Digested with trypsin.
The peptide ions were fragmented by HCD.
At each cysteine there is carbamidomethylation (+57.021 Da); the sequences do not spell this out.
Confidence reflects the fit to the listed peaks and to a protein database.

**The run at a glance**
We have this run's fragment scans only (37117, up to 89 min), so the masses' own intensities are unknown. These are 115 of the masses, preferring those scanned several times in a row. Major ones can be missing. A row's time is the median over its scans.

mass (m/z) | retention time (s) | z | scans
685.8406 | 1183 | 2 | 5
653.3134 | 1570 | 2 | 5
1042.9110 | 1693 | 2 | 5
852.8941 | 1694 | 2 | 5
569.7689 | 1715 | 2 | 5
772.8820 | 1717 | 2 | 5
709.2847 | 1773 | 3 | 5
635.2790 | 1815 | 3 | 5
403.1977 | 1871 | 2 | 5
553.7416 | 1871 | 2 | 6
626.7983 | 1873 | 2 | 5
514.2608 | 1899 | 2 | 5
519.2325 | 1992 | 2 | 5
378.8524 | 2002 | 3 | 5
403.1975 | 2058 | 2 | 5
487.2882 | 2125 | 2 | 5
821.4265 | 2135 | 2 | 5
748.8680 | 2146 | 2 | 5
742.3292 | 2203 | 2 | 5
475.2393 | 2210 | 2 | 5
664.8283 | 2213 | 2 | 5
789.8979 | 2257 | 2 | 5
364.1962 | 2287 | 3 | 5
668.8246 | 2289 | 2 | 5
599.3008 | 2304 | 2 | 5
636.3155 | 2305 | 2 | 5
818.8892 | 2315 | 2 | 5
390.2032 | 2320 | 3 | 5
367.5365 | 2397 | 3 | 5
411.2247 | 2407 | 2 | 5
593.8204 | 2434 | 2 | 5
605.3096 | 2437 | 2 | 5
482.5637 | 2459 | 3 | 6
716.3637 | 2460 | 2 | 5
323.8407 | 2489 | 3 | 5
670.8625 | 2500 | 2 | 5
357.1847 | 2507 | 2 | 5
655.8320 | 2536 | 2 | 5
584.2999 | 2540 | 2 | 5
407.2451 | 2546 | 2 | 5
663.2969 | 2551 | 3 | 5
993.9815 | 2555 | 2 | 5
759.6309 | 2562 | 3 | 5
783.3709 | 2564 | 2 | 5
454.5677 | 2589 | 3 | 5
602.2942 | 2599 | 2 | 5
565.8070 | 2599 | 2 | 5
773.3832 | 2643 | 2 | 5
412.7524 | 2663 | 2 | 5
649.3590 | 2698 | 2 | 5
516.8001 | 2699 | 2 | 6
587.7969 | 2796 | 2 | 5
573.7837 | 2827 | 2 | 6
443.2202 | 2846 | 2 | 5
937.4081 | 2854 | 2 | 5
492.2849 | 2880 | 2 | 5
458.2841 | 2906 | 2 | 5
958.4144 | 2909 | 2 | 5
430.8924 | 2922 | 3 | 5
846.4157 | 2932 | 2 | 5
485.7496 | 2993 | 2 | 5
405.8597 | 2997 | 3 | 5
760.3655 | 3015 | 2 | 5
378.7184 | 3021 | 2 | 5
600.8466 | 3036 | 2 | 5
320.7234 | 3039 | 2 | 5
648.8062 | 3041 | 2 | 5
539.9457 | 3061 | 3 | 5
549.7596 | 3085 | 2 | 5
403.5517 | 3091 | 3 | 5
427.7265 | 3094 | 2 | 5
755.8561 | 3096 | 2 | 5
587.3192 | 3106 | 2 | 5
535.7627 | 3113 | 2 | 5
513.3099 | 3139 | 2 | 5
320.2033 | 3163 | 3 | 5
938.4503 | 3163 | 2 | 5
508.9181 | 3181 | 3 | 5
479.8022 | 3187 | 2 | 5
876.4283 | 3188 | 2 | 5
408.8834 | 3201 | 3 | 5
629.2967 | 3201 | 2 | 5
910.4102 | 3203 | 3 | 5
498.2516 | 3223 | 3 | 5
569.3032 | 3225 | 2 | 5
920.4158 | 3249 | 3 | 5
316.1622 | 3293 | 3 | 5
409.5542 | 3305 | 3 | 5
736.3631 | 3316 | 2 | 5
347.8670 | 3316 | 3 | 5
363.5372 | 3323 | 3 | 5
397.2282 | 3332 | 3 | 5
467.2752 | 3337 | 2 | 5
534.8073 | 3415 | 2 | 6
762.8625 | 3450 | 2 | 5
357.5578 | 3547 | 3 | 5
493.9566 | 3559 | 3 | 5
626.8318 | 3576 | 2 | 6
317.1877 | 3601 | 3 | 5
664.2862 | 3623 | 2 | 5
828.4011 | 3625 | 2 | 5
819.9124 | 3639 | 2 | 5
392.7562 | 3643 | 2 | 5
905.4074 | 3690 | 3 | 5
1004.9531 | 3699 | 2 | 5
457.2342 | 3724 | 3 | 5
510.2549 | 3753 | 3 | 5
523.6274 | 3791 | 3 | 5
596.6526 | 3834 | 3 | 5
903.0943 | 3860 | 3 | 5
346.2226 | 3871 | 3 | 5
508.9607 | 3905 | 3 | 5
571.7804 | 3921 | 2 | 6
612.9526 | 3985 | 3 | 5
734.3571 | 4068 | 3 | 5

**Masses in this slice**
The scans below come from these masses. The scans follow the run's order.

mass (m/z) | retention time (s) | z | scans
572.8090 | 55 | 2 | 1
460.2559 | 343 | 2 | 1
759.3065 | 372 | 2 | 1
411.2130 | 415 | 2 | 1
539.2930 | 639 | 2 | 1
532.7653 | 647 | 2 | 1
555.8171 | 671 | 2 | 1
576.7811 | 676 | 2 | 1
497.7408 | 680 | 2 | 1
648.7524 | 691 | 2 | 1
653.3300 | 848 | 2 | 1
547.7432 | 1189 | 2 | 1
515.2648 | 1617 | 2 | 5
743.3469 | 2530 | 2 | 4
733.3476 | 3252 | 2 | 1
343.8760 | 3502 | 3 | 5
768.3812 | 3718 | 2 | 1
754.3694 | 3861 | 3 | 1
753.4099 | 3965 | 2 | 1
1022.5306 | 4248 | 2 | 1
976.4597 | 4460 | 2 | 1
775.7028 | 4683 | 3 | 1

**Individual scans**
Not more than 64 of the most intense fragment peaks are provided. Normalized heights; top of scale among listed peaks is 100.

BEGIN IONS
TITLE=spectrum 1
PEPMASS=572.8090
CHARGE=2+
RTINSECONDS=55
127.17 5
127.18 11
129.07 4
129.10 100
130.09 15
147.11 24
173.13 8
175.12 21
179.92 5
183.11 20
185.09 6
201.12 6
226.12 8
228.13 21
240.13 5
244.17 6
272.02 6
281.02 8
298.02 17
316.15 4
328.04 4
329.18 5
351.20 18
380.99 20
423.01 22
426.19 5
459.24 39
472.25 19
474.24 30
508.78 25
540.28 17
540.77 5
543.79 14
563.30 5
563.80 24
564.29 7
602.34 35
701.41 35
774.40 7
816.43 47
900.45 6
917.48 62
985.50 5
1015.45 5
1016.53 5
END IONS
Putative IDs:
1. GAVTDVKNQGR (95%)
Fragment assignments: 175.12: y1, 474.24: y4, 602.34: y5, 701.41: y6, 351.20: y6++, 816.43: y7, 917.48: y8, 459.24: y8++, 508.78: y9++, 129.07: b2, 228.13: b3, 329.18: b4, 900.45: y8-NH3, 426.19: b5-H2O, 563.80: precursor-H2O++, 564.29: precursor-NH3++, 173.13: int VT-CO, 183.11: int VT-H2O, 201.12: int VT, 316.15: int VTD

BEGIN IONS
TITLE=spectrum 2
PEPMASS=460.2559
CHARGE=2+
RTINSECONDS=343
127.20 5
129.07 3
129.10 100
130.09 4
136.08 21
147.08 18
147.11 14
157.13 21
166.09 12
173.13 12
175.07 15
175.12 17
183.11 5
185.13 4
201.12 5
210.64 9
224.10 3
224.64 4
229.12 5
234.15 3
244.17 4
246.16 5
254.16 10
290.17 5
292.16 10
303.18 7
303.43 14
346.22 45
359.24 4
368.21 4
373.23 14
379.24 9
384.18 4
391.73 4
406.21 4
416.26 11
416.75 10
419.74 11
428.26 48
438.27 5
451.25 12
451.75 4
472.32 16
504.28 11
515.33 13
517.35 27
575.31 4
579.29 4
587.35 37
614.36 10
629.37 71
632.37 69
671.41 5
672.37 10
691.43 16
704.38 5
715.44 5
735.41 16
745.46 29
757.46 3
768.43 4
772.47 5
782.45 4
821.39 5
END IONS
Putative IDs:
1. M[Oxidation]GKDLIAR (90%)
Fragment assignments: 175.12: y1, 246.16: y2, 359.24: y3, 472.32: y4, 587.35: y5, 715.44: y6, 772.47: y7, 428.26: precursor-CH4SO++, 451.25: precursor-H2O++, 451.75: precursor-NH3++

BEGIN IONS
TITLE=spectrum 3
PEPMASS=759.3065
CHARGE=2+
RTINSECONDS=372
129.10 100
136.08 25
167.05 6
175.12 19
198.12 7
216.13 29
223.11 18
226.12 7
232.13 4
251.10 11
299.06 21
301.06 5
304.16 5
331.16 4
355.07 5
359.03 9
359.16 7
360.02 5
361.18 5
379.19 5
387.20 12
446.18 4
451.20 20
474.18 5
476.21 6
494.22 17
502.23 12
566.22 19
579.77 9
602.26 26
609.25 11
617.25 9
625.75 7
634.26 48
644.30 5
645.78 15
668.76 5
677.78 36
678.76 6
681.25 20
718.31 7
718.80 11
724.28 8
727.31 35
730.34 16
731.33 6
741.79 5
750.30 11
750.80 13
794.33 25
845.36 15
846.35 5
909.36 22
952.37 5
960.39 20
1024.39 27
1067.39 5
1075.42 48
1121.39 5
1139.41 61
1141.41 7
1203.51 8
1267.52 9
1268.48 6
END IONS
Putative IDs:
1. YSKDDDLDDM[Oxidation]ER (99%)
Fragment assignments: 175.12: y1, 304.16: y2, 451.20: y3, 566.22: y4, 681.25: y5, 794.33: y6, 909.36: y7, 1024.39: y8, 1139.41: y9, 1267.52: y10, 634.26: y10++, 677.78: y11++, 251.10: b2, 379.19: b3, 494.22: b4, 609.25: b5, 724.28: b6, 387.20: y3-CH4SO, 502.23: y4-CH4SO, 617.25: y5-CH4SO, 730.34: y6-CH4SO, 845.36: y7-CH4SO, 446.18: y7-H2O++, 960.39: y8-CH4SO, 1075.42: y9-CH4SO, 1121.39: y9-H2O, 1203.51: y10-CH4SO, 602.26: y10-CH4SO++, 625.75: y10-NH3++, 645.78: y11-CH4SO++, 361.18: b3-H2O, 476.21: b4-H2O, 223.11: a2, 727.31: precursor-CH4SO++, 750.30: precursor-H2O++, 750.80: precursor-NH3++, 198.12: int SK-H2O, 216.13: int SK, 359.16: int KDD, 136.08: imm Y

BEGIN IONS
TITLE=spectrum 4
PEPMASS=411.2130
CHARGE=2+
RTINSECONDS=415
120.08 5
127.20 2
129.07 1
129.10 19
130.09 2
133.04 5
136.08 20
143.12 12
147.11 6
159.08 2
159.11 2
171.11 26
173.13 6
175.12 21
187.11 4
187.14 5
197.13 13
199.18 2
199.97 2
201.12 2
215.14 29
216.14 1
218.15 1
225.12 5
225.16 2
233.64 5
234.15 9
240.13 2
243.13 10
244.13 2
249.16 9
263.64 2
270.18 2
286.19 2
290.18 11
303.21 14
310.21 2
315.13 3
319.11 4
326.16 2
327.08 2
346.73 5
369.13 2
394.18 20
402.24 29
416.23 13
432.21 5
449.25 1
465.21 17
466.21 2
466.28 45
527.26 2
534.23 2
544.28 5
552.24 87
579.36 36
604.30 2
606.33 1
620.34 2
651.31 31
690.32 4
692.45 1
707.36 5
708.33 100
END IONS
Putative IDs:
1. LGVSACSK (99%)
Fragment assignments: 147.11: y1, 234.15: y2, 394.18: y3, 465.21: y4, 552.24: y5, 651.31: y6, 326.16: y6++, 708.33: y7, 171.11: b2, 270.18: b3, 129.10: y1-H2O, 130.09: y1-NH3, 216.14: y2-H2O, 534.23: y5-H2O, 690.32: y7-H2O, 143.12: a2, 159.08: int SA, 159.11: int VS-CO, 187.11: int VS, 244.13: int GVS, 319.11: int SAC, 133.04: imm C(cam)

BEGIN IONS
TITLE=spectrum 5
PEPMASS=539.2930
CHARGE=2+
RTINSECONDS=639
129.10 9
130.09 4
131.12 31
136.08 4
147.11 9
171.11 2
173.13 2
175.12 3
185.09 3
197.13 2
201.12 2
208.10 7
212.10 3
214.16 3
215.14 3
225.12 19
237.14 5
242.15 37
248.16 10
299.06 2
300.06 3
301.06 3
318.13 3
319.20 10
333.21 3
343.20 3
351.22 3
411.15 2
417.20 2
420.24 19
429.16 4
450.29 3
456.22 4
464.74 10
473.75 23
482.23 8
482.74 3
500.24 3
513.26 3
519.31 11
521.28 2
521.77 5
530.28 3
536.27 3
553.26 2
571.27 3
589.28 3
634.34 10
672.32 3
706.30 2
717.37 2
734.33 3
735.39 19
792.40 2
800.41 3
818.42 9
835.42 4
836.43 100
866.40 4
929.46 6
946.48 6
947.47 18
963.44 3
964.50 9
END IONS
Putative IDs:
1. IQTTDVTATK (99%)
Fragment assignments: 147.11: y1, 248.16: y2, 319.20: y3, 420.24: y4, 519.31: y5, 634.34: y6, 735.39: y7, 836.43: y8, 964.50: y9, 242.15: b2, 343.20: b3, 129.10: y1-H2O, 130.09: y1-NH3, 717.37: y7-H2O, 818.42: y8-H2O, 946.48: y9-H2O, 947.47: y9-NH3, 473.75: y9-H2O++, 225.12: b2-NH3, 214.16: a2, 173.13: int VT-CO, 201.12: int VT, 318.13: int TTD, 417.20: int TTDV

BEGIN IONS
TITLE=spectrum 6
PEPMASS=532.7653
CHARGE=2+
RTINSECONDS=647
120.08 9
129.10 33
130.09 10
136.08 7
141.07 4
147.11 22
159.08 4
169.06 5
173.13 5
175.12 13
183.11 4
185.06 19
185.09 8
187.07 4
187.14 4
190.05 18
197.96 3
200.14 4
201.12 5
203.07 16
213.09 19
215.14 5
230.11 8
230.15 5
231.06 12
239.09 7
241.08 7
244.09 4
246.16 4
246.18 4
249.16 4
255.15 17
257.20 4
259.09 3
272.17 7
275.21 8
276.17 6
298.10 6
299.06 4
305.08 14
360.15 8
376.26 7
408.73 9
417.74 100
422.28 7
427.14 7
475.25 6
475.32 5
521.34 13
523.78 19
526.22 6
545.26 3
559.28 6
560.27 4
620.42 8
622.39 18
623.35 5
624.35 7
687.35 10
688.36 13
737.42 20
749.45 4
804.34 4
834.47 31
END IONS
Putative IDs:
1. DDPDFVTKK (99%)
Fragment assignments: 147.11: y1, 275.21: y2, 376.26: y3, 475.32: y4, 622.39: y5, 737.42: y6, 834.47: y7, 417.74: y7++, 475.25: y8++, 231.06: b2, 129.10: y1-H2O, 130.09: y1-NH3, 257.20: y2-H2O, 408.73: y7-H2O++, 203.07: a2, 173.13: int VT-CO, 183.11: int VT-H2O, 185.09: int DP-CO, 201.12: int VT, 213.09: int DP, 230.15: int TK, 360.15: int PDF, 560.27: int PDFVT, 120.08: imm F

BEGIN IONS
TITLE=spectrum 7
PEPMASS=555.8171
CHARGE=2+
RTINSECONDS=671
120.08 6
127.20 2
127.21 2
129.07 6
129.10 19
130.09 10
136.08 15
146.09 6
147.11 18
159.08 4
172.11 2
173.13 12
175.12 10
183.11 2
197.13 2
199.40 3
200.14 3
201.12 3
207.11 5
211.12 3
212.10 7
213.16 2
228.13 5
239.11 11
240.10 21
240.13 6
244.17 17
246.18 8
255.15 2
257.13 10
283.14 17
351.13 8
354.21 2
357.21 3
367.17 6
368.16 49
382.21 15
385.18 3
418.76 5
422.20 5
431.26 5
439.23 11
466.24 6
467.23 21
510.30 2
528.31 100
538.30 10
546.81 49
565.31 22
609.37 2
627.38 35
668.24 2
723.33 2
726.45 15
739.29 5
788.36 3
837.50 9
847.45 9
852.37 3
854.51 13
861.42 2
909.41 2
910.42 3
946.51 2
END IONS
Putative IDs:
1. QQQVVPGQVK (99%)
Fragment assignments: 147.11: y1, 246.18: y2, 431.26: y4, 528.31: y5, 627.38: y6, 726.45: y7, 854.51: y8, 257.13: b2, 385.18: b3, 129.10: y1-H2O, 130.09: y1-NH3, 357.21: y3-NH3, 239.11: b2-H2O, 240.10: b2-NH3, 367.17: b3-H2O, 368.16: b3-NH3, 466.24: b4-H2O, 467.23: b4-NH3, 565.31: b5-H2O, 847.45: b8-H2O, 946.51: b9-H2O, 546.81: precursor-H2O++, 197.13: int VP, 200.14: int QV-CO, 228.13: int QV, 283.14: int PGQ, 382.21: int VPGQ

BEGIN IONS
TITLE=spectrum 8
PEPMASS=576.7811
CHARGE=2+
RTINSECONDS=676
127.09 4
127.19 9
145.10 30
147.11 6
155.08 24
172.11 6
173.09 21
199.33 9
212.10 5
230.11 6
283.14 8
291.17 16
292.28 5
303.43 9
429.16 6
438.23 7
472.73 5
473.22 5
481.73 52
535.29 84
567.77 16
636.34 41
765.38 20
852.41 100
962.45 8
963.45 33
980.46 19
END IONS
Putative IDs:
1. ATQSETPFGSK (99%)
Fragment assignments: 147.11: y1, 291.17: y3, 438.23: y4, 535.29: y5, 636.34: y6, 765.38: y7, 852.41: y8, 980.46: y9, 173.09: b2, 962.45: y9-H2O, 963.45: y9-NH3, 481.73: y9-H2O++, 155.08: b2-H2O, 283.14: b3-H2O, 145.10: a2, 567.77: precursor-H2O++, 212.10: int TQ-H2O, 230.11: int TQ

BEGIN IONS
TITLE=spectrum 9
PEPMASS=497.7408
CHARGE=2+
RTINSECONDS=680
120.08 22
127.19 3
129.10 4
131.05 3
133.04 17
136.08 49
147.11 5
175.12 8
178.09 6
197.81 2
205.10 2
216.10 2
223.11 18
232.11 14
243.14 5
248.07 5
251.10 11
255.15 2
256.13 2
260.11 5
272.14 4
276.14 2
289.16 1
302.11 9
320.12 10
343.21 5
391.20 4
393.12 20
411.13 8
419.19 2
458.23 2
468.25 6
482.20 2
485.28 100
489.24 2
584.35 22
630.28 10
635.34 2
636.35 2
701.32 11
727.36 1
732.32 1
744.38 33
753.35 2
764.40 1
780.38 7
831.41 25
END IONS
Putative IDs:
1. YSCVPVNR (99%)
Fragment assignments: 175.12: y1, 289.16: y2, 485.28: y4, 243.14: y4++, 584.35: y5, 744.38: y6, 831.41: y7, 251.10: b2, 411.13: b3, 272.14: y2-NH3, 468.25: y4-NH3, 727.36: y6-NH3, 393.12: b3-H2O, 223.11: a2, 232.11: int CV-CO, 248.07: int SC, 260.11: int CV, 133.04: imm C(cam), 136.08: imm Y

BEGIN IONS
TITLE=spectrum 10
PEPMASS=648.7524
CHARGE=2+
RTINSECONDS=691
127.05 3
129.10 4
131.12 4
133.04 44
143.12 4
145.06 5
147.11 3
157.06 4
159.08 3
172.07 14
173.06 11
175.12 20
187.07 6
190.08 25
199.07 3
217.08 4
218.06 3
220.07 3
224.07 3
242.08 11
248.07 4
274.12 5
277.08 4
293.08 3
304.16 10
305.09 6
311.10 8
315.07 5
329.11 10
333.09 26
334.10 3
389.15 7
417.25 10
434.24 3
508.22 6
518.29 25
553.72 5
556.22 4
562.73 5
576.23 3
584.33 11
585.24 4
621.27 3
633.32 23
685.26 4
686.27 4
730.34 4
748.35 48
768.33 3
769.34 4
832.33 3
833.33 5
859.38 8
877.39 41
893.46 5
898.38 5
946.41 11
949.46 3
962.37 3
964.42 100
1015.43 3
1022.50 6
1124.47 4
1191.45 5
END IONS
Putative IDs:
1. DGCSEDDTLER (99%)
Fragment assignments: 175.12: y1, 304.16: y2, 417.25: y3, 518.29: y4, 633.32: y5, 748.35: y6, 877.39: y7, 964.42: y8, 562.73: y9++, 173.06: b2, 333.09: b3, 730.34: y6-H2O, 859.38: y7-H2O, 946.41: y8-H2O, 553.72: y9-H2O++, 315.07: b3-H2O, 145.06: a2, 305.09: a3, 199.07: int SE-H2O, 217.08: int SE, 218.06: int GC, 220.07: int CS-CO, 248.07: int CS, 133.04: imm C(cam)

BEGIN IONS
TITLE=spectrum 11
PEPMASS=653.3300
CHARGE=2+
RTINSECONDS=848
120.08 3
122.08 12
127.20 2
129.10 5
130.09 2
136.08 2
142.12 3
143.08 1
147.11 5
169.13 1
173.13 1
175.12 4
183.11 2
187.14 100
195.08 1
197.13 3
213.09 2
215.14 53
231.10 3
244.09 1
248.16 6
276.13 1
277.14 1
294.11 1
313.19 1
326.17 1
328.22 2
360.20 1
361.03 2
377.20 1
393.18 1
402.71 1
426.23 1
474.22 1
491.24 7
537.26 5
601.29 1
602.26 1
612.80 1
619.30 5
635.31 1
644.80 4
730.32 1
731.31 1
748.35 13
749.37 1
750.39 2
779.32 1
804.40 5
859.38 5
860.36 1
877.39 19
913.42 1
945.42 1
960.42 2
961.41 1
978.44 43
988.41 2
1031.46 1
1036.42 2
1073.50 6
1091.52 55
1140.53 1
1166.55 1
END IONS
Putative IDs:
1. TILTEEQNETK (99%)
Fragment assignments: 147.11: y1, 248.16: y2, 377.20: y3, 491.24: y4, 619.30: y5, 748.35: y6, 877.39: y7, 978.44: y8, 1091.52: y9, 215.14: b2, 328.22: b3, 129.10: y1-H2O, 130.09: y1-NH3, 474.22: y4-NH3, 601.29: y5-H2O, 859.38: y7-H2O, 860.36: y7-NH3, 960.42: y8-H2O, 961.41: y8-NH3, 1073.50: y9-H2O, 537.26: y9-H2O++, 197.13: b2-H2O, 187.14: a2, 213.09: int TE-H2O, 231.10: int TE, 244.09: int NE

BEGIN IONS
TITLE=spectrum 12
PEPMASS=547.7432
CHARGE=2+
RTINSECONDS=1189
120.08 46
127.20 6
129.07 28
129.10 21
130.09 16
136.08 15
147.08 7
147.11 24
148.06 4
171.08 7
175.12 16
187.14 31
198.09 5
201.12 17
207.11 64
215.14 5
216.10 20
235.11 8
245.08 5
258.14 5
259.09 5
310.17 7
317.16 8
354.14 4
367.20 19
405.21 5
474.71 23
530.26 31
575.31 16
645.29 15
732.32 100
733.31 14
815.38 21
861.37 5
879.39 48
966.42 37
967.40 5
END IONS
Putative IDs:
1. GASFSDYGYK (99%)
Fragment assignments: 147.11: y1, 310.17: y2, 367.20: y3, 530.26: y4, 645.29: y5, 732.32: y6, 879.39: y7, 966.42: y8, 129.07: b2, 216.10: b3, 129.10: y1-H2O, 130.09: y1-NH3, 861.37: y7-H2O, 474.71: y8-H2O++, 198.09: b3-H2O, 207.11: int SF-CO, 235.11: int SF, 120.08: imm F, 136.08: imm Y

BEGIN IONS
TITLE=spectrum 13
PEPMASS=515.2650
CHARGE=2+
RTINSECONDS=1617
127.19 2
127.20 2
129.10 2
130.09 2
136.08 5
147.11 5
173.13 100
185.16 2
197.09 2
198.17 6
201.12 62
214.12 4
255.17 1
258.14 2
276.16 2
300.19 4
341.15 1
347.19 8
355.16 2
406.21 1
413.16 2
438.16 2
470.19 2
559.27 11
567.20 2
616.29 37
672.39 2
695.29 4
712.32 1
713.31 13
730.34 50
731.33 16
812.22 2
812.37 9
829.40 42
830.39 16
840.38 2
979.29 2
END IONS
Putative IDs:
1. SLVNGPDAEK (99%)
Fragment assignments: 147.11: y1, 276.16: y2, 347.19: y3, 559.27: y5, 616.29: y6, 730.34: y7, 829.40: y8, 201.12: b2, 300.19: b3, 129.10: y1-H2O, 130.09: y1-NH3, 258.14: y2-H2O, 712.32: y7-H2O, 713.31: y7-NH3, 173.13: a2, 214.12: int VN, 341.15: int GPDA, 413.16: int PDAE

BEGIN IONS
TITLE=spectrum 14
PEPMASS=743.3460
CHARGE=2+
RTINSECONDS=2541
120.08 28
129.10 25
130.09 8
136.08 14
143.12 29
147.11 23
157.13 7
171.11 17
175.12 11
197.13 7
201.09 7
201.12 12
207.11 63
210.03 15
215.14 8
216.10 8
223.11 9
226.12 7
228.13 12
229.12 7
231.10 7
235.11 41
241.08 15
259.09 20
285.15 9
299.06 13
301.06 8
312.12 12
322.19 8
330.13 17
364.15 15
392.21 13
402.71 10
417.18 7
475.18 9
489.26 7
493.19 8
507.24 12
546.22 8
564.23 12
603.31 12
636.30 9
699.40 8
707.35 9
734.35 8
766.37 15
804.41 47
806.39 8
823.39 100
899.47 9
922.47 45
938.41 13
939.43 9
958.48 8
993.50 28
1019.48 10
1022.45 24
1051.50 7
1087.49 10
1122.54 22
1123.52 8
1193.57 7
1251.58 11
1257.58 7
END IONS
Putative IDs:
1. SFEEAVGYNNEVK (99%)
Fragment assignments: 147.11: y1, 489.26: y4, 603.31: y5, 766.37: y6, 823.39: y7, 922.47: y8, 993.50: y9, 1122.54: y10, 1251.58: y11, 235.11: b2, 364.15: b3, 493.19: b4, 564.23: b5, 129.10: y1-H2O, 130.09: y1-NH3, 475.18: b4-H2O, 546.22: b5-H2O, 207.11: a2, 734.35: precursor-H2O++, 143.12: int AV-CO, 171.11: int AV, 201.09: int EA, 201.12: int EV-CO, 228.13: int AVG, 229.12: int EV, 231.10: int EE-CO, 241.08: int EE-H2O, 259.09: int EE, 312.12: int EEA-H2O, 330.13: int EEA, 120.08: imm F, 136.08: imm Y

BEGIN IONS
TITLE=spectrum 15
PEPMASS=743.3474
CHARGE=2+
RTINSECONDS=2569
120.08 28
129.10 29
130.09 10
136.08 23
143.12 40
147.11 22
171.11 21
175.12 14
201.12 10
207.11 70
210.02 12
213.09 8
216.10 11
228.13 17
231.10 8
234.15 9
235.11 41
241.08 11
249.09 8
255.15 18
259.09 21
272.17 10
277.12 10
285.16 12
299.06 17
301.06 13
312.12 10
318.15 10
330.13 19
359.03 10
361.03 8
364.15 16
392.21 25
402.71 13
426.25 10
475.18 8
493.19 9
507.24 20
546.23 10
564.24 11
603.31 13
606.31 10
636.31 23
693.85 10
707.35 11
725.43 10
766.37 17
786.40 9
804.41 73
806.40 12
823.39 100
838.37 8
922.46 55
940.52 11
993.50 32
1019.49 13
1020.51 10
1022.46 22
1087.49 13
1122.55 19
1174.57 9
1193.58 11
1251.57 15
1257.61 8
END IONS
The same precursor as scan 14 and at about the same time. Shared peaks include that scan's y1, y5, y6, y7, y8, y9, y10 and y11.
Putative IDs:
1. SFEEAVGYNNEVK (99%)
Fragment assignments: 147.11: y1, 603.31: y5, 766.37: y6, 823.39: y7, 922.46: y8, 993.50: y9, 1122.55: y10, 1251.57: y11, 235.11: b2, 364.15: b3, 493.19: b4, 564.24: b5, 129.10: y1-H2O, 130.09: y1-NH3, 475.18: b4-H2O, 546.23: b5-H2O, 207.11: a2, 143.12: int AV-CO, 171.11: int AV, 228.13: int AVG, 231.10: int EE-CO, 241.08: int EE-H2O, 259.09: int EE, 277.12: int FE, 312.12: int EEA-H2O, 330.13: int EEA, 120.08: imm F, 136.08: imm Y

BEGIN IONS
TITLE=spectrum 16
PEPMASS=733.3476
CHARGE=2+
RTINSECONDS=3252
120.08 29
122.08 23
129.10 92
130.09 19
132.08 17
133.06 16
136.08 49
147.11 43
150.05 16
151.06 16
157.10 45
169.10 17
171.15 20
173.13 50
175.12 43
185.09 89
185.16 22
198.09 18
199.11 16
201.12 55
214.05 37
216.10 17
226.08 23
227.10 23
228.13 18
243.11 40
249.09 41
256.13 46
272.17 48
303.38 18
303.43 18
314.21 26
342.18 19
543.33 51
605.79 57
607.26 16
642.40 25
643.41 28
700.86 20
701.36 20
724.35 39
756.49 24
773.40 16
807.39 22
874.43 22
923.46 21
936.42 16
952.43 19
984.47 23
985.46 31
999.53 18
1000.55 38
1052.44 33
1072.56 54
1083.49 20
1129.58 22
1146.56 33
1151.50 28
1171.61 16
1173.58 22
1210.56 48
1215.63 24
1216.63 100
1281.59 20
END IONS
Putative IDs:
1. SPAPEFVM[Oxidation]EVTDK (90%)
Fragment assignments: 147.11: y1, 984.47: y8, 1210.56: y10, 605.79: y10++, 185.09: b2, 256.13: b3, 129.10: y1-H2O, 130.09: y1-NH3, 157.10: a2, 228.13: a3, 724.35: precursor-H2O++, 120.08: imm F

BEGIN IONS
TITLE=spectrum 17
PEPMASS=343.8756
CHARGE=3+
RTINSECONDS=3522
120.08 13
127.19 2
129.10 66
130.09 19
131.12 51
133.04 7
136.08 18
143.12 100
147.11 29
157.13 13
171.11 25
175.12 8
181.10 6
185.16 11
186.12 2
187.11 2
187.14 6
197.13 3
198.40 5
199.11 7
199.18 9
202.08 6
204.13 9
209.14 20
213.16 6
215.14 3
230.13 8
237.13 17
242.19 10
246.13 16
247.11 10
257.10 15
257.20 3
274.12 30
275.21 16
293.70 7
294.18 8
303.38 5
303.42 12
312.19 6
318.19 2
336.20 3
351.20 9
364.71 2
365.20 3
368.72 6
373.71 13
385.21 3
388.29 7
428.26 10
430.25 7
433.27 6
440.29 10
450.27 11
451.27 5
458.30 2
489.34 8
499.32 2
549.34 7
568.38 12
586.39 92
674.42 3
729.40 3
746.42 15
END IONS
Putative IDs:
1. AVLCPTIKK (99%)
Fragment assignments: 147.11: y1, 275.21: y2, 388.29: y3, 489.34: y4, 586.39: y5, 293.70: y5++, 746.42: y6, 373.71: y6++, 430.25: y7++, 171.11: b2, 129.10: y1-H2O, 130.09: y1-NH3, 257.20: y2-H2O, 568.38: y5-H2O, 729.40: y6-NH3, 364.71: y6-H2O++, 365.20: y6-NH3++, 143.12: a2, 181.10: int PT-H2O, 185.16: int VL-CO, 187.14: int TI-CO, 197.13: int TI-H2O, 199.11: int PT, 213.16: int VL, 215.14: int TI, 242.19: int IK, 246.13: int LC-CO, 274.12: int LC, 294.18: int PTI-H2O, 312.19: int PTI, 440.29: int PTIK, 133.04: imm C(cam)

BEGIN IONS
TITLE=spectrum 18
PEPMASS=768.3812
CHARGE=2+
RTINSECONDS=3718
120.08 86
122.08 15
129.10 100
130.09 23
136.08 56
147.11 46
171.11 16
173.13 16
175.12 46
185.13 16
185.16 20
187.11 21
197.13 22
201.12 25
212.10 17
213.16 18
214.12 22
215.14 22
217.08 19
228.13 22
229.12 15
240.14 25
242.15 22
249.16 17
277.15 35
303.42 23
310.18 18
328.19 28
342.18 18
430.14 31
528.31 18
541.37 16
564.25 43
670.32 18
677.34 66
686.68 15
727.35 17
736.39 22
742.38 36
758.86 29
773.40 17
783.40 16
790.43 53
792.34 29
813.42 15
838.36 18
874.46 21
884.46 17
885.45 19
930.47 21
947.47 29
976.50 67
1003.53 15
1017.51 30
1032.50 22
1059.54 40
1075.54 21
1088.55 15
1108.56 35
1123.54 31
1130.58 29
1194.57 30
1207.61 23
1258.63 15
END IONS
Putative IDs:
1. VNQAM[Oxidation]WLLCTGAR (99%)
Fragment assignments: 175.12: y1, 564.25: y5, 677.34: y6, 790.43: y7, 976.50: y8, 1123.54: y9, 1194.57: y10, 214.12: b2, 342.18: b3, 773.40: y7-NH3, 1059.54: y9-CH4SO, 1130.58: y10-CH4SO

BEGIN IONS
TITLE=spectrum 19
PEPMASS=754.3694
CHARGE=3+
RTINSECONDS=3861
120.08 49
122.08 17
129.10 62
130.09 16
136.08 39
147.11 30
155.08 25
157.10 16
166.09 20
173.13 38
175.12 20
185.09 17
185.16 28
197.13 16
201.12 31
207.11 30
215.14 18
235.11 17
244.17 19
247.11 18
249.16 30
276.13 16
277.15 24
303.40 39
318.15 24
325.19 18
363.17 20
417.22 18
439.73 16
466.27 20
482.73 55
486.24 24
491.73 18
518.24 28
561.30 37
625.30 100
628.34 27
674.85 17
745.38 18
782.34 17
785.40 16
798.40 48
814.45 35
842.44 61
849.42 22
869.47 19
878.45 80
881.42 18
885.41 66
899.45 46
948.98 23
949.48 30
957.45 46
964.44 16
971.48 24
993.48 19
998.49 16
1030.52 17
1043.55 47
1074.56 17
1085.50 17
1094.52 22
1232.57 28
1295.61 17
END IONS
Putative IDs: none found
A peptide near this m/z would explain some peaks: VM[Oxidation]AVYDSVTAITDPGVPAYM[Oxidation]K, 3+, precursor 754.03. Ions: 147.11: y1, 247.11: b2, 318.15: b3, 417.22: b4, 625.30: y5, 782.34: b7, 878.45: y8, 1094.52: y10

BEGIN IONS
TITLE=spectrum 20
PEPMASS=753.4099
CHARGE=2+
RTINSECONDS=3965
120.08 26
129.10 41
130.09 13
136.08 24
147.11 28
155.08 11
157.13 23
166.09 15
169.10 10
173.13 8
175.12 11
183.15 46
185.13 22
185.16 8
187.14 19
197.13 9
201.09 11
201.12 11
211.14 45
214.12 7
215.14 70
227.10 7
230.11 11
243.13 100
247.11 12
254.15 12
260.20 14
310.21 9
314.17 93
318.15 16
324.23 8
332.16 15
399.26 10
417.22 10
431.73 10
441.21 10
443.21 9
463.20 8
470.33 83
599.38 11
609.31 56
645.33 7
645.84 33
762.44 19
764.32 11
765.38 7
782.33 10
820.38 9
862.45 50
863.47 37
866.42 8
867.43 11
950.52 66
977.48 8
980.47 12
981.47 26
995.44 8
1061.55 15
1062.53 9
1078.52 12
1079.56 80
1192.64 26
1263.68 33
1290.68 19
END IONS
Putative IDs:
1. LEALESTYEPLLK (99%)
Fragment assignments: 147.11: y1, 260.20: y2, 470.33: y4, 599.38: y5, 762.44: y6, 950.52: y8, 1079.56: y9, 1192.64: y10, 1263.68: y11, 243.13: b2, 314.17: b3, 129.10: y1-H2O, 130.09: y1-NH3, 1061.55: y9-H2O, 1062.53: y9-NH3, 215.14: a2, 157.13: int AL-CO, 183.15: int PL-CO, 185.13: int AL, 201.09: int EA, 211.14: int PL, 227.10: int EP, 324.23: int PLL, 443.21: int EALE, 136.08: imm Y

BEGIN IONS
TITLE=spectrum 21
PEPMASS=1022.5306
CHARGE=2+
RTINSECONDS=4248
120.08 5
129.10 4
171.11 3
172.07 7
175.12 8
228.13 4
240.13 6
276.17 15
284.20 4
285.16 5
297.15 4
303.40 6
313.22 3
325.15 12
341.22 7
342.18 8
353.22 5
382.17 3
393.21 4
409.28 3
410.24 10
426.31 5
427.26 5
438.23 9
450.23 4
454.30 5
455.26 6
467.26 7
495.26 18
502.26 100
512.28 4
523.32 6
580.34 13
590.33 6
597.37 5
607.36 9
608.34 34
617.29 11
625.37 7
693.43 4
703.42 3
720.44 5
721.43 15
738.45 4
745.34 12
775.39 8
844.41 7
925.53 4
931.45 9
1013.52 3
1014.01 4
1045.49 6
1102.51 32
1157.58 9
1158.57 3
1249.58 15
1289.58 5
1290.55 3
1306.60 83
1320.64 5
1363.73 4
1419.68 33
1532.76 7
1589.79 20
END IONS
Putative IDs:
1. GNLGLGLIGFGNSVQDPETR (98%)
Fragment assignments: 175.12: y1, 276.17: y2, 502.26: y4, 617.29: y5, 745.34: y6, 844.41: y7, 931.45: y8, 1045.49: y9, 1102.51: y10, 1249.58: y11, 1306.60: y12, 1419.68: y13, 1532.76: y14, 1589.79: y15, 172.07: b2, 285.16: b3, 342.18: b4, 455.26: b5, 512.28: b6, 625.37: b7, 738.45: b8, 1289.58: y12-NH3, 325.15: b4-NH3, 438.23: b5-NH3, 495.26: b6-NH3, 607.36: b7-H2O, 608.34: b7-NH3, 720.44: b8-H2O, 721.43: b8-NH3, 427.26: a5, 597.37: a7, 1013.52: precursor-H2O++, 1014.01: precursor-NH3++, 171.11: int LG, 228.13: int NL, 284.20: int LGL, 341.22: int LGLG, 120.08: imm F
Likely interfering peptide: QIAELGIYPAVDPLDSTSR, 2+, precursor 1023.03. Ions: 450.23: y4, 775.39: y7, 1157.58: y11, 1320.64: y12

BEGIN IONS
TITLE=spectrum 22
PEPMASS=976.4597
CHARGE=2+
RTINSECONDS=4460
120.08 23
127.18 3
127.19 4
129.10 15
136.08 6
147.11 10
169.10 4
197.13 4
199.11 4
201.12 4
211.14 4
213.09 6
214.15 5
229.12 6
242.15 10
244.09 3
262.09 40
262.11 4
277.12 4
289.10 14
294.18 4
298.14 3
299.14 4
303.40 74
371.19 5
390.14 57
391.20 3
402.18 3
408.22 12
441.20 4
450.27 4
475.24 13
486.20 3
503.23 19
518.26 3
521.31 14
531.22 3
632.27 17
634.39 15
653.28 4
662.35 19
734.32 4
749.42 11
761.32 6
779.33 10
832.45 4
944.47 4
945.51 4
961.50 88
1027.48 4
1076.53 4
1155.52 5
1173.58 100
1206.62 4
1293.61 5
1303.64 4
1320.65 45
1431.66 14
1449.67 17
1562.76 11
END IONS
Putative IDs:
1. TCQIEFPDPDDLLNFK (99%)
Fragment assignments: 147.11: y1, 294.18: y2, 408.22: y3, 521.31: y4, 634.39: y5, 749.42: y6, 961.50: y8, 1076.53: y9, 1173.58: y10, 1320.65: y11, 262.09: b2, 390.14: b3, 503.23: b4, 632.27: b5, 779.33: b6, 129.10: y1-H2O, 391.20: y3-NH3, 944.47: y8-NH3, 486.20: b4-NH3, 761.32: b6-H2O, 475.24: a4, 201.12: int DL-CO, 213.09: int PD, 214.15: int QI-CO, 229.12: int DL, 242.15: int QI, 277.12: int EF, 289.10: int CQ, 371.19: int QIE, 441.20: int PDDL, 518.26: int QIEF, 531.22: int CQIE, 653.28: int PDPDDL, 120.08: imm F

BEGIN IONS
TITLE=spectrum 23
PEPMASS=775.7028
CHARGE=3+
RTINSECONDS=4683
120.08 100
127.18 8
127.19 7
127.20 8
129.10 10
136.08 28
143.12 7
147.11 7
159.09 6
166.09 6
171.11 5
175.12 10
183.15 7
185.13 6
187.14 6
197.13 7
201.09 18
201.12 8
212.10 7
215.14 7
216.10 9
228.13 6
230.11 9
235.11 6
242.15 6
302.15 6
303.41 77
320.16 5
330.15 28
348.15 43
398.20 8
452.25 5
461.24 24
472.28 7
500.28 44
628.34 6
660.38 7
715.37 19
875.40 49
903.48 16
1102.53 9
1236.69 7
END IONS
Putative IDs:
1. [Acetyl]-ASFISQLTDAM[Oxidation]NLCSQPVER (90%)
Fragment assignments: 175.12: y1, 500.28: y4, 628.34: y5, 715.37: y6, 875.40: y7, 1102.53: y9, 201.09: b2, 348.15: b3, 461.24: b4, 330.15: b3-H2O, 320.16: a3, 187.14: int LT-CO, 197.13: int PV, 201.12: int IS, 215.14: int LT, 216.10: int SQ, 228.13: int NL, 235.11: int SF, 242.15: int QL, 120.08: imm F

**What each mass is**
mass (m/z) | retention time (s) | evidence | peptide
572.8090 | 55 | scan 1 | GAVTDVKNQGR
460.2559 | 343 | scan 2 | M[Oxidation]GKDLIAR
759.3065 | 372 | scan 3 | YSKDDDLDDM[Oxidation]ER
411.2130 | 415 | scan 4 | LGVSACSK
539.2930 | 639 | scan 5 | IQTTDVTATK
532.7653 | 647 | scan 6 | DDPDFVTKK
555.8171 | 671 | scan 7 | QQQVVPGQVK
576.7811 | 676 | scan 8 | ATQSETPFGSK
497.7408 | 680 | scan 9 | YSCVPVNR
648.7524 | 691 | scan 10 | DGCSEDDTLER
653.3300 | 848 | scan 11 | TILTEEQNETK
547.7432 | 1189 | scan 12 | GASFSDYGYK
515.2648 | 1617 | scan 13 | SLVNGPDAEK
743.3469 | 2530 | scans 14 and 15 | SFEEAVGYNNEVK
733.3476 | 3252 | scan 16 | SPAPEFVM[Oxidation]EVTDK
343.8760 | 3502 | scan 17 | AVLCPTIKK
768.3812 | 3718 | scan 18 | VNQAM[Oxidation]WLLCTGAR
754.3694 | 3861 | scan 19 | no label
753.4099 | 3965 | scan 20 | LEALESTYEPLLK
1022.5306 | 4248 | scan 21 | GNLGLGLIGFGNSVQDPETR
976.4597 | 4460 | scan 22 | TCQIEFPDPDDLLNFK
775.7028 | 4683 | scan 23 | [Acetyl]-ASFISQLTDAM[Oxidation]NLCSQPVER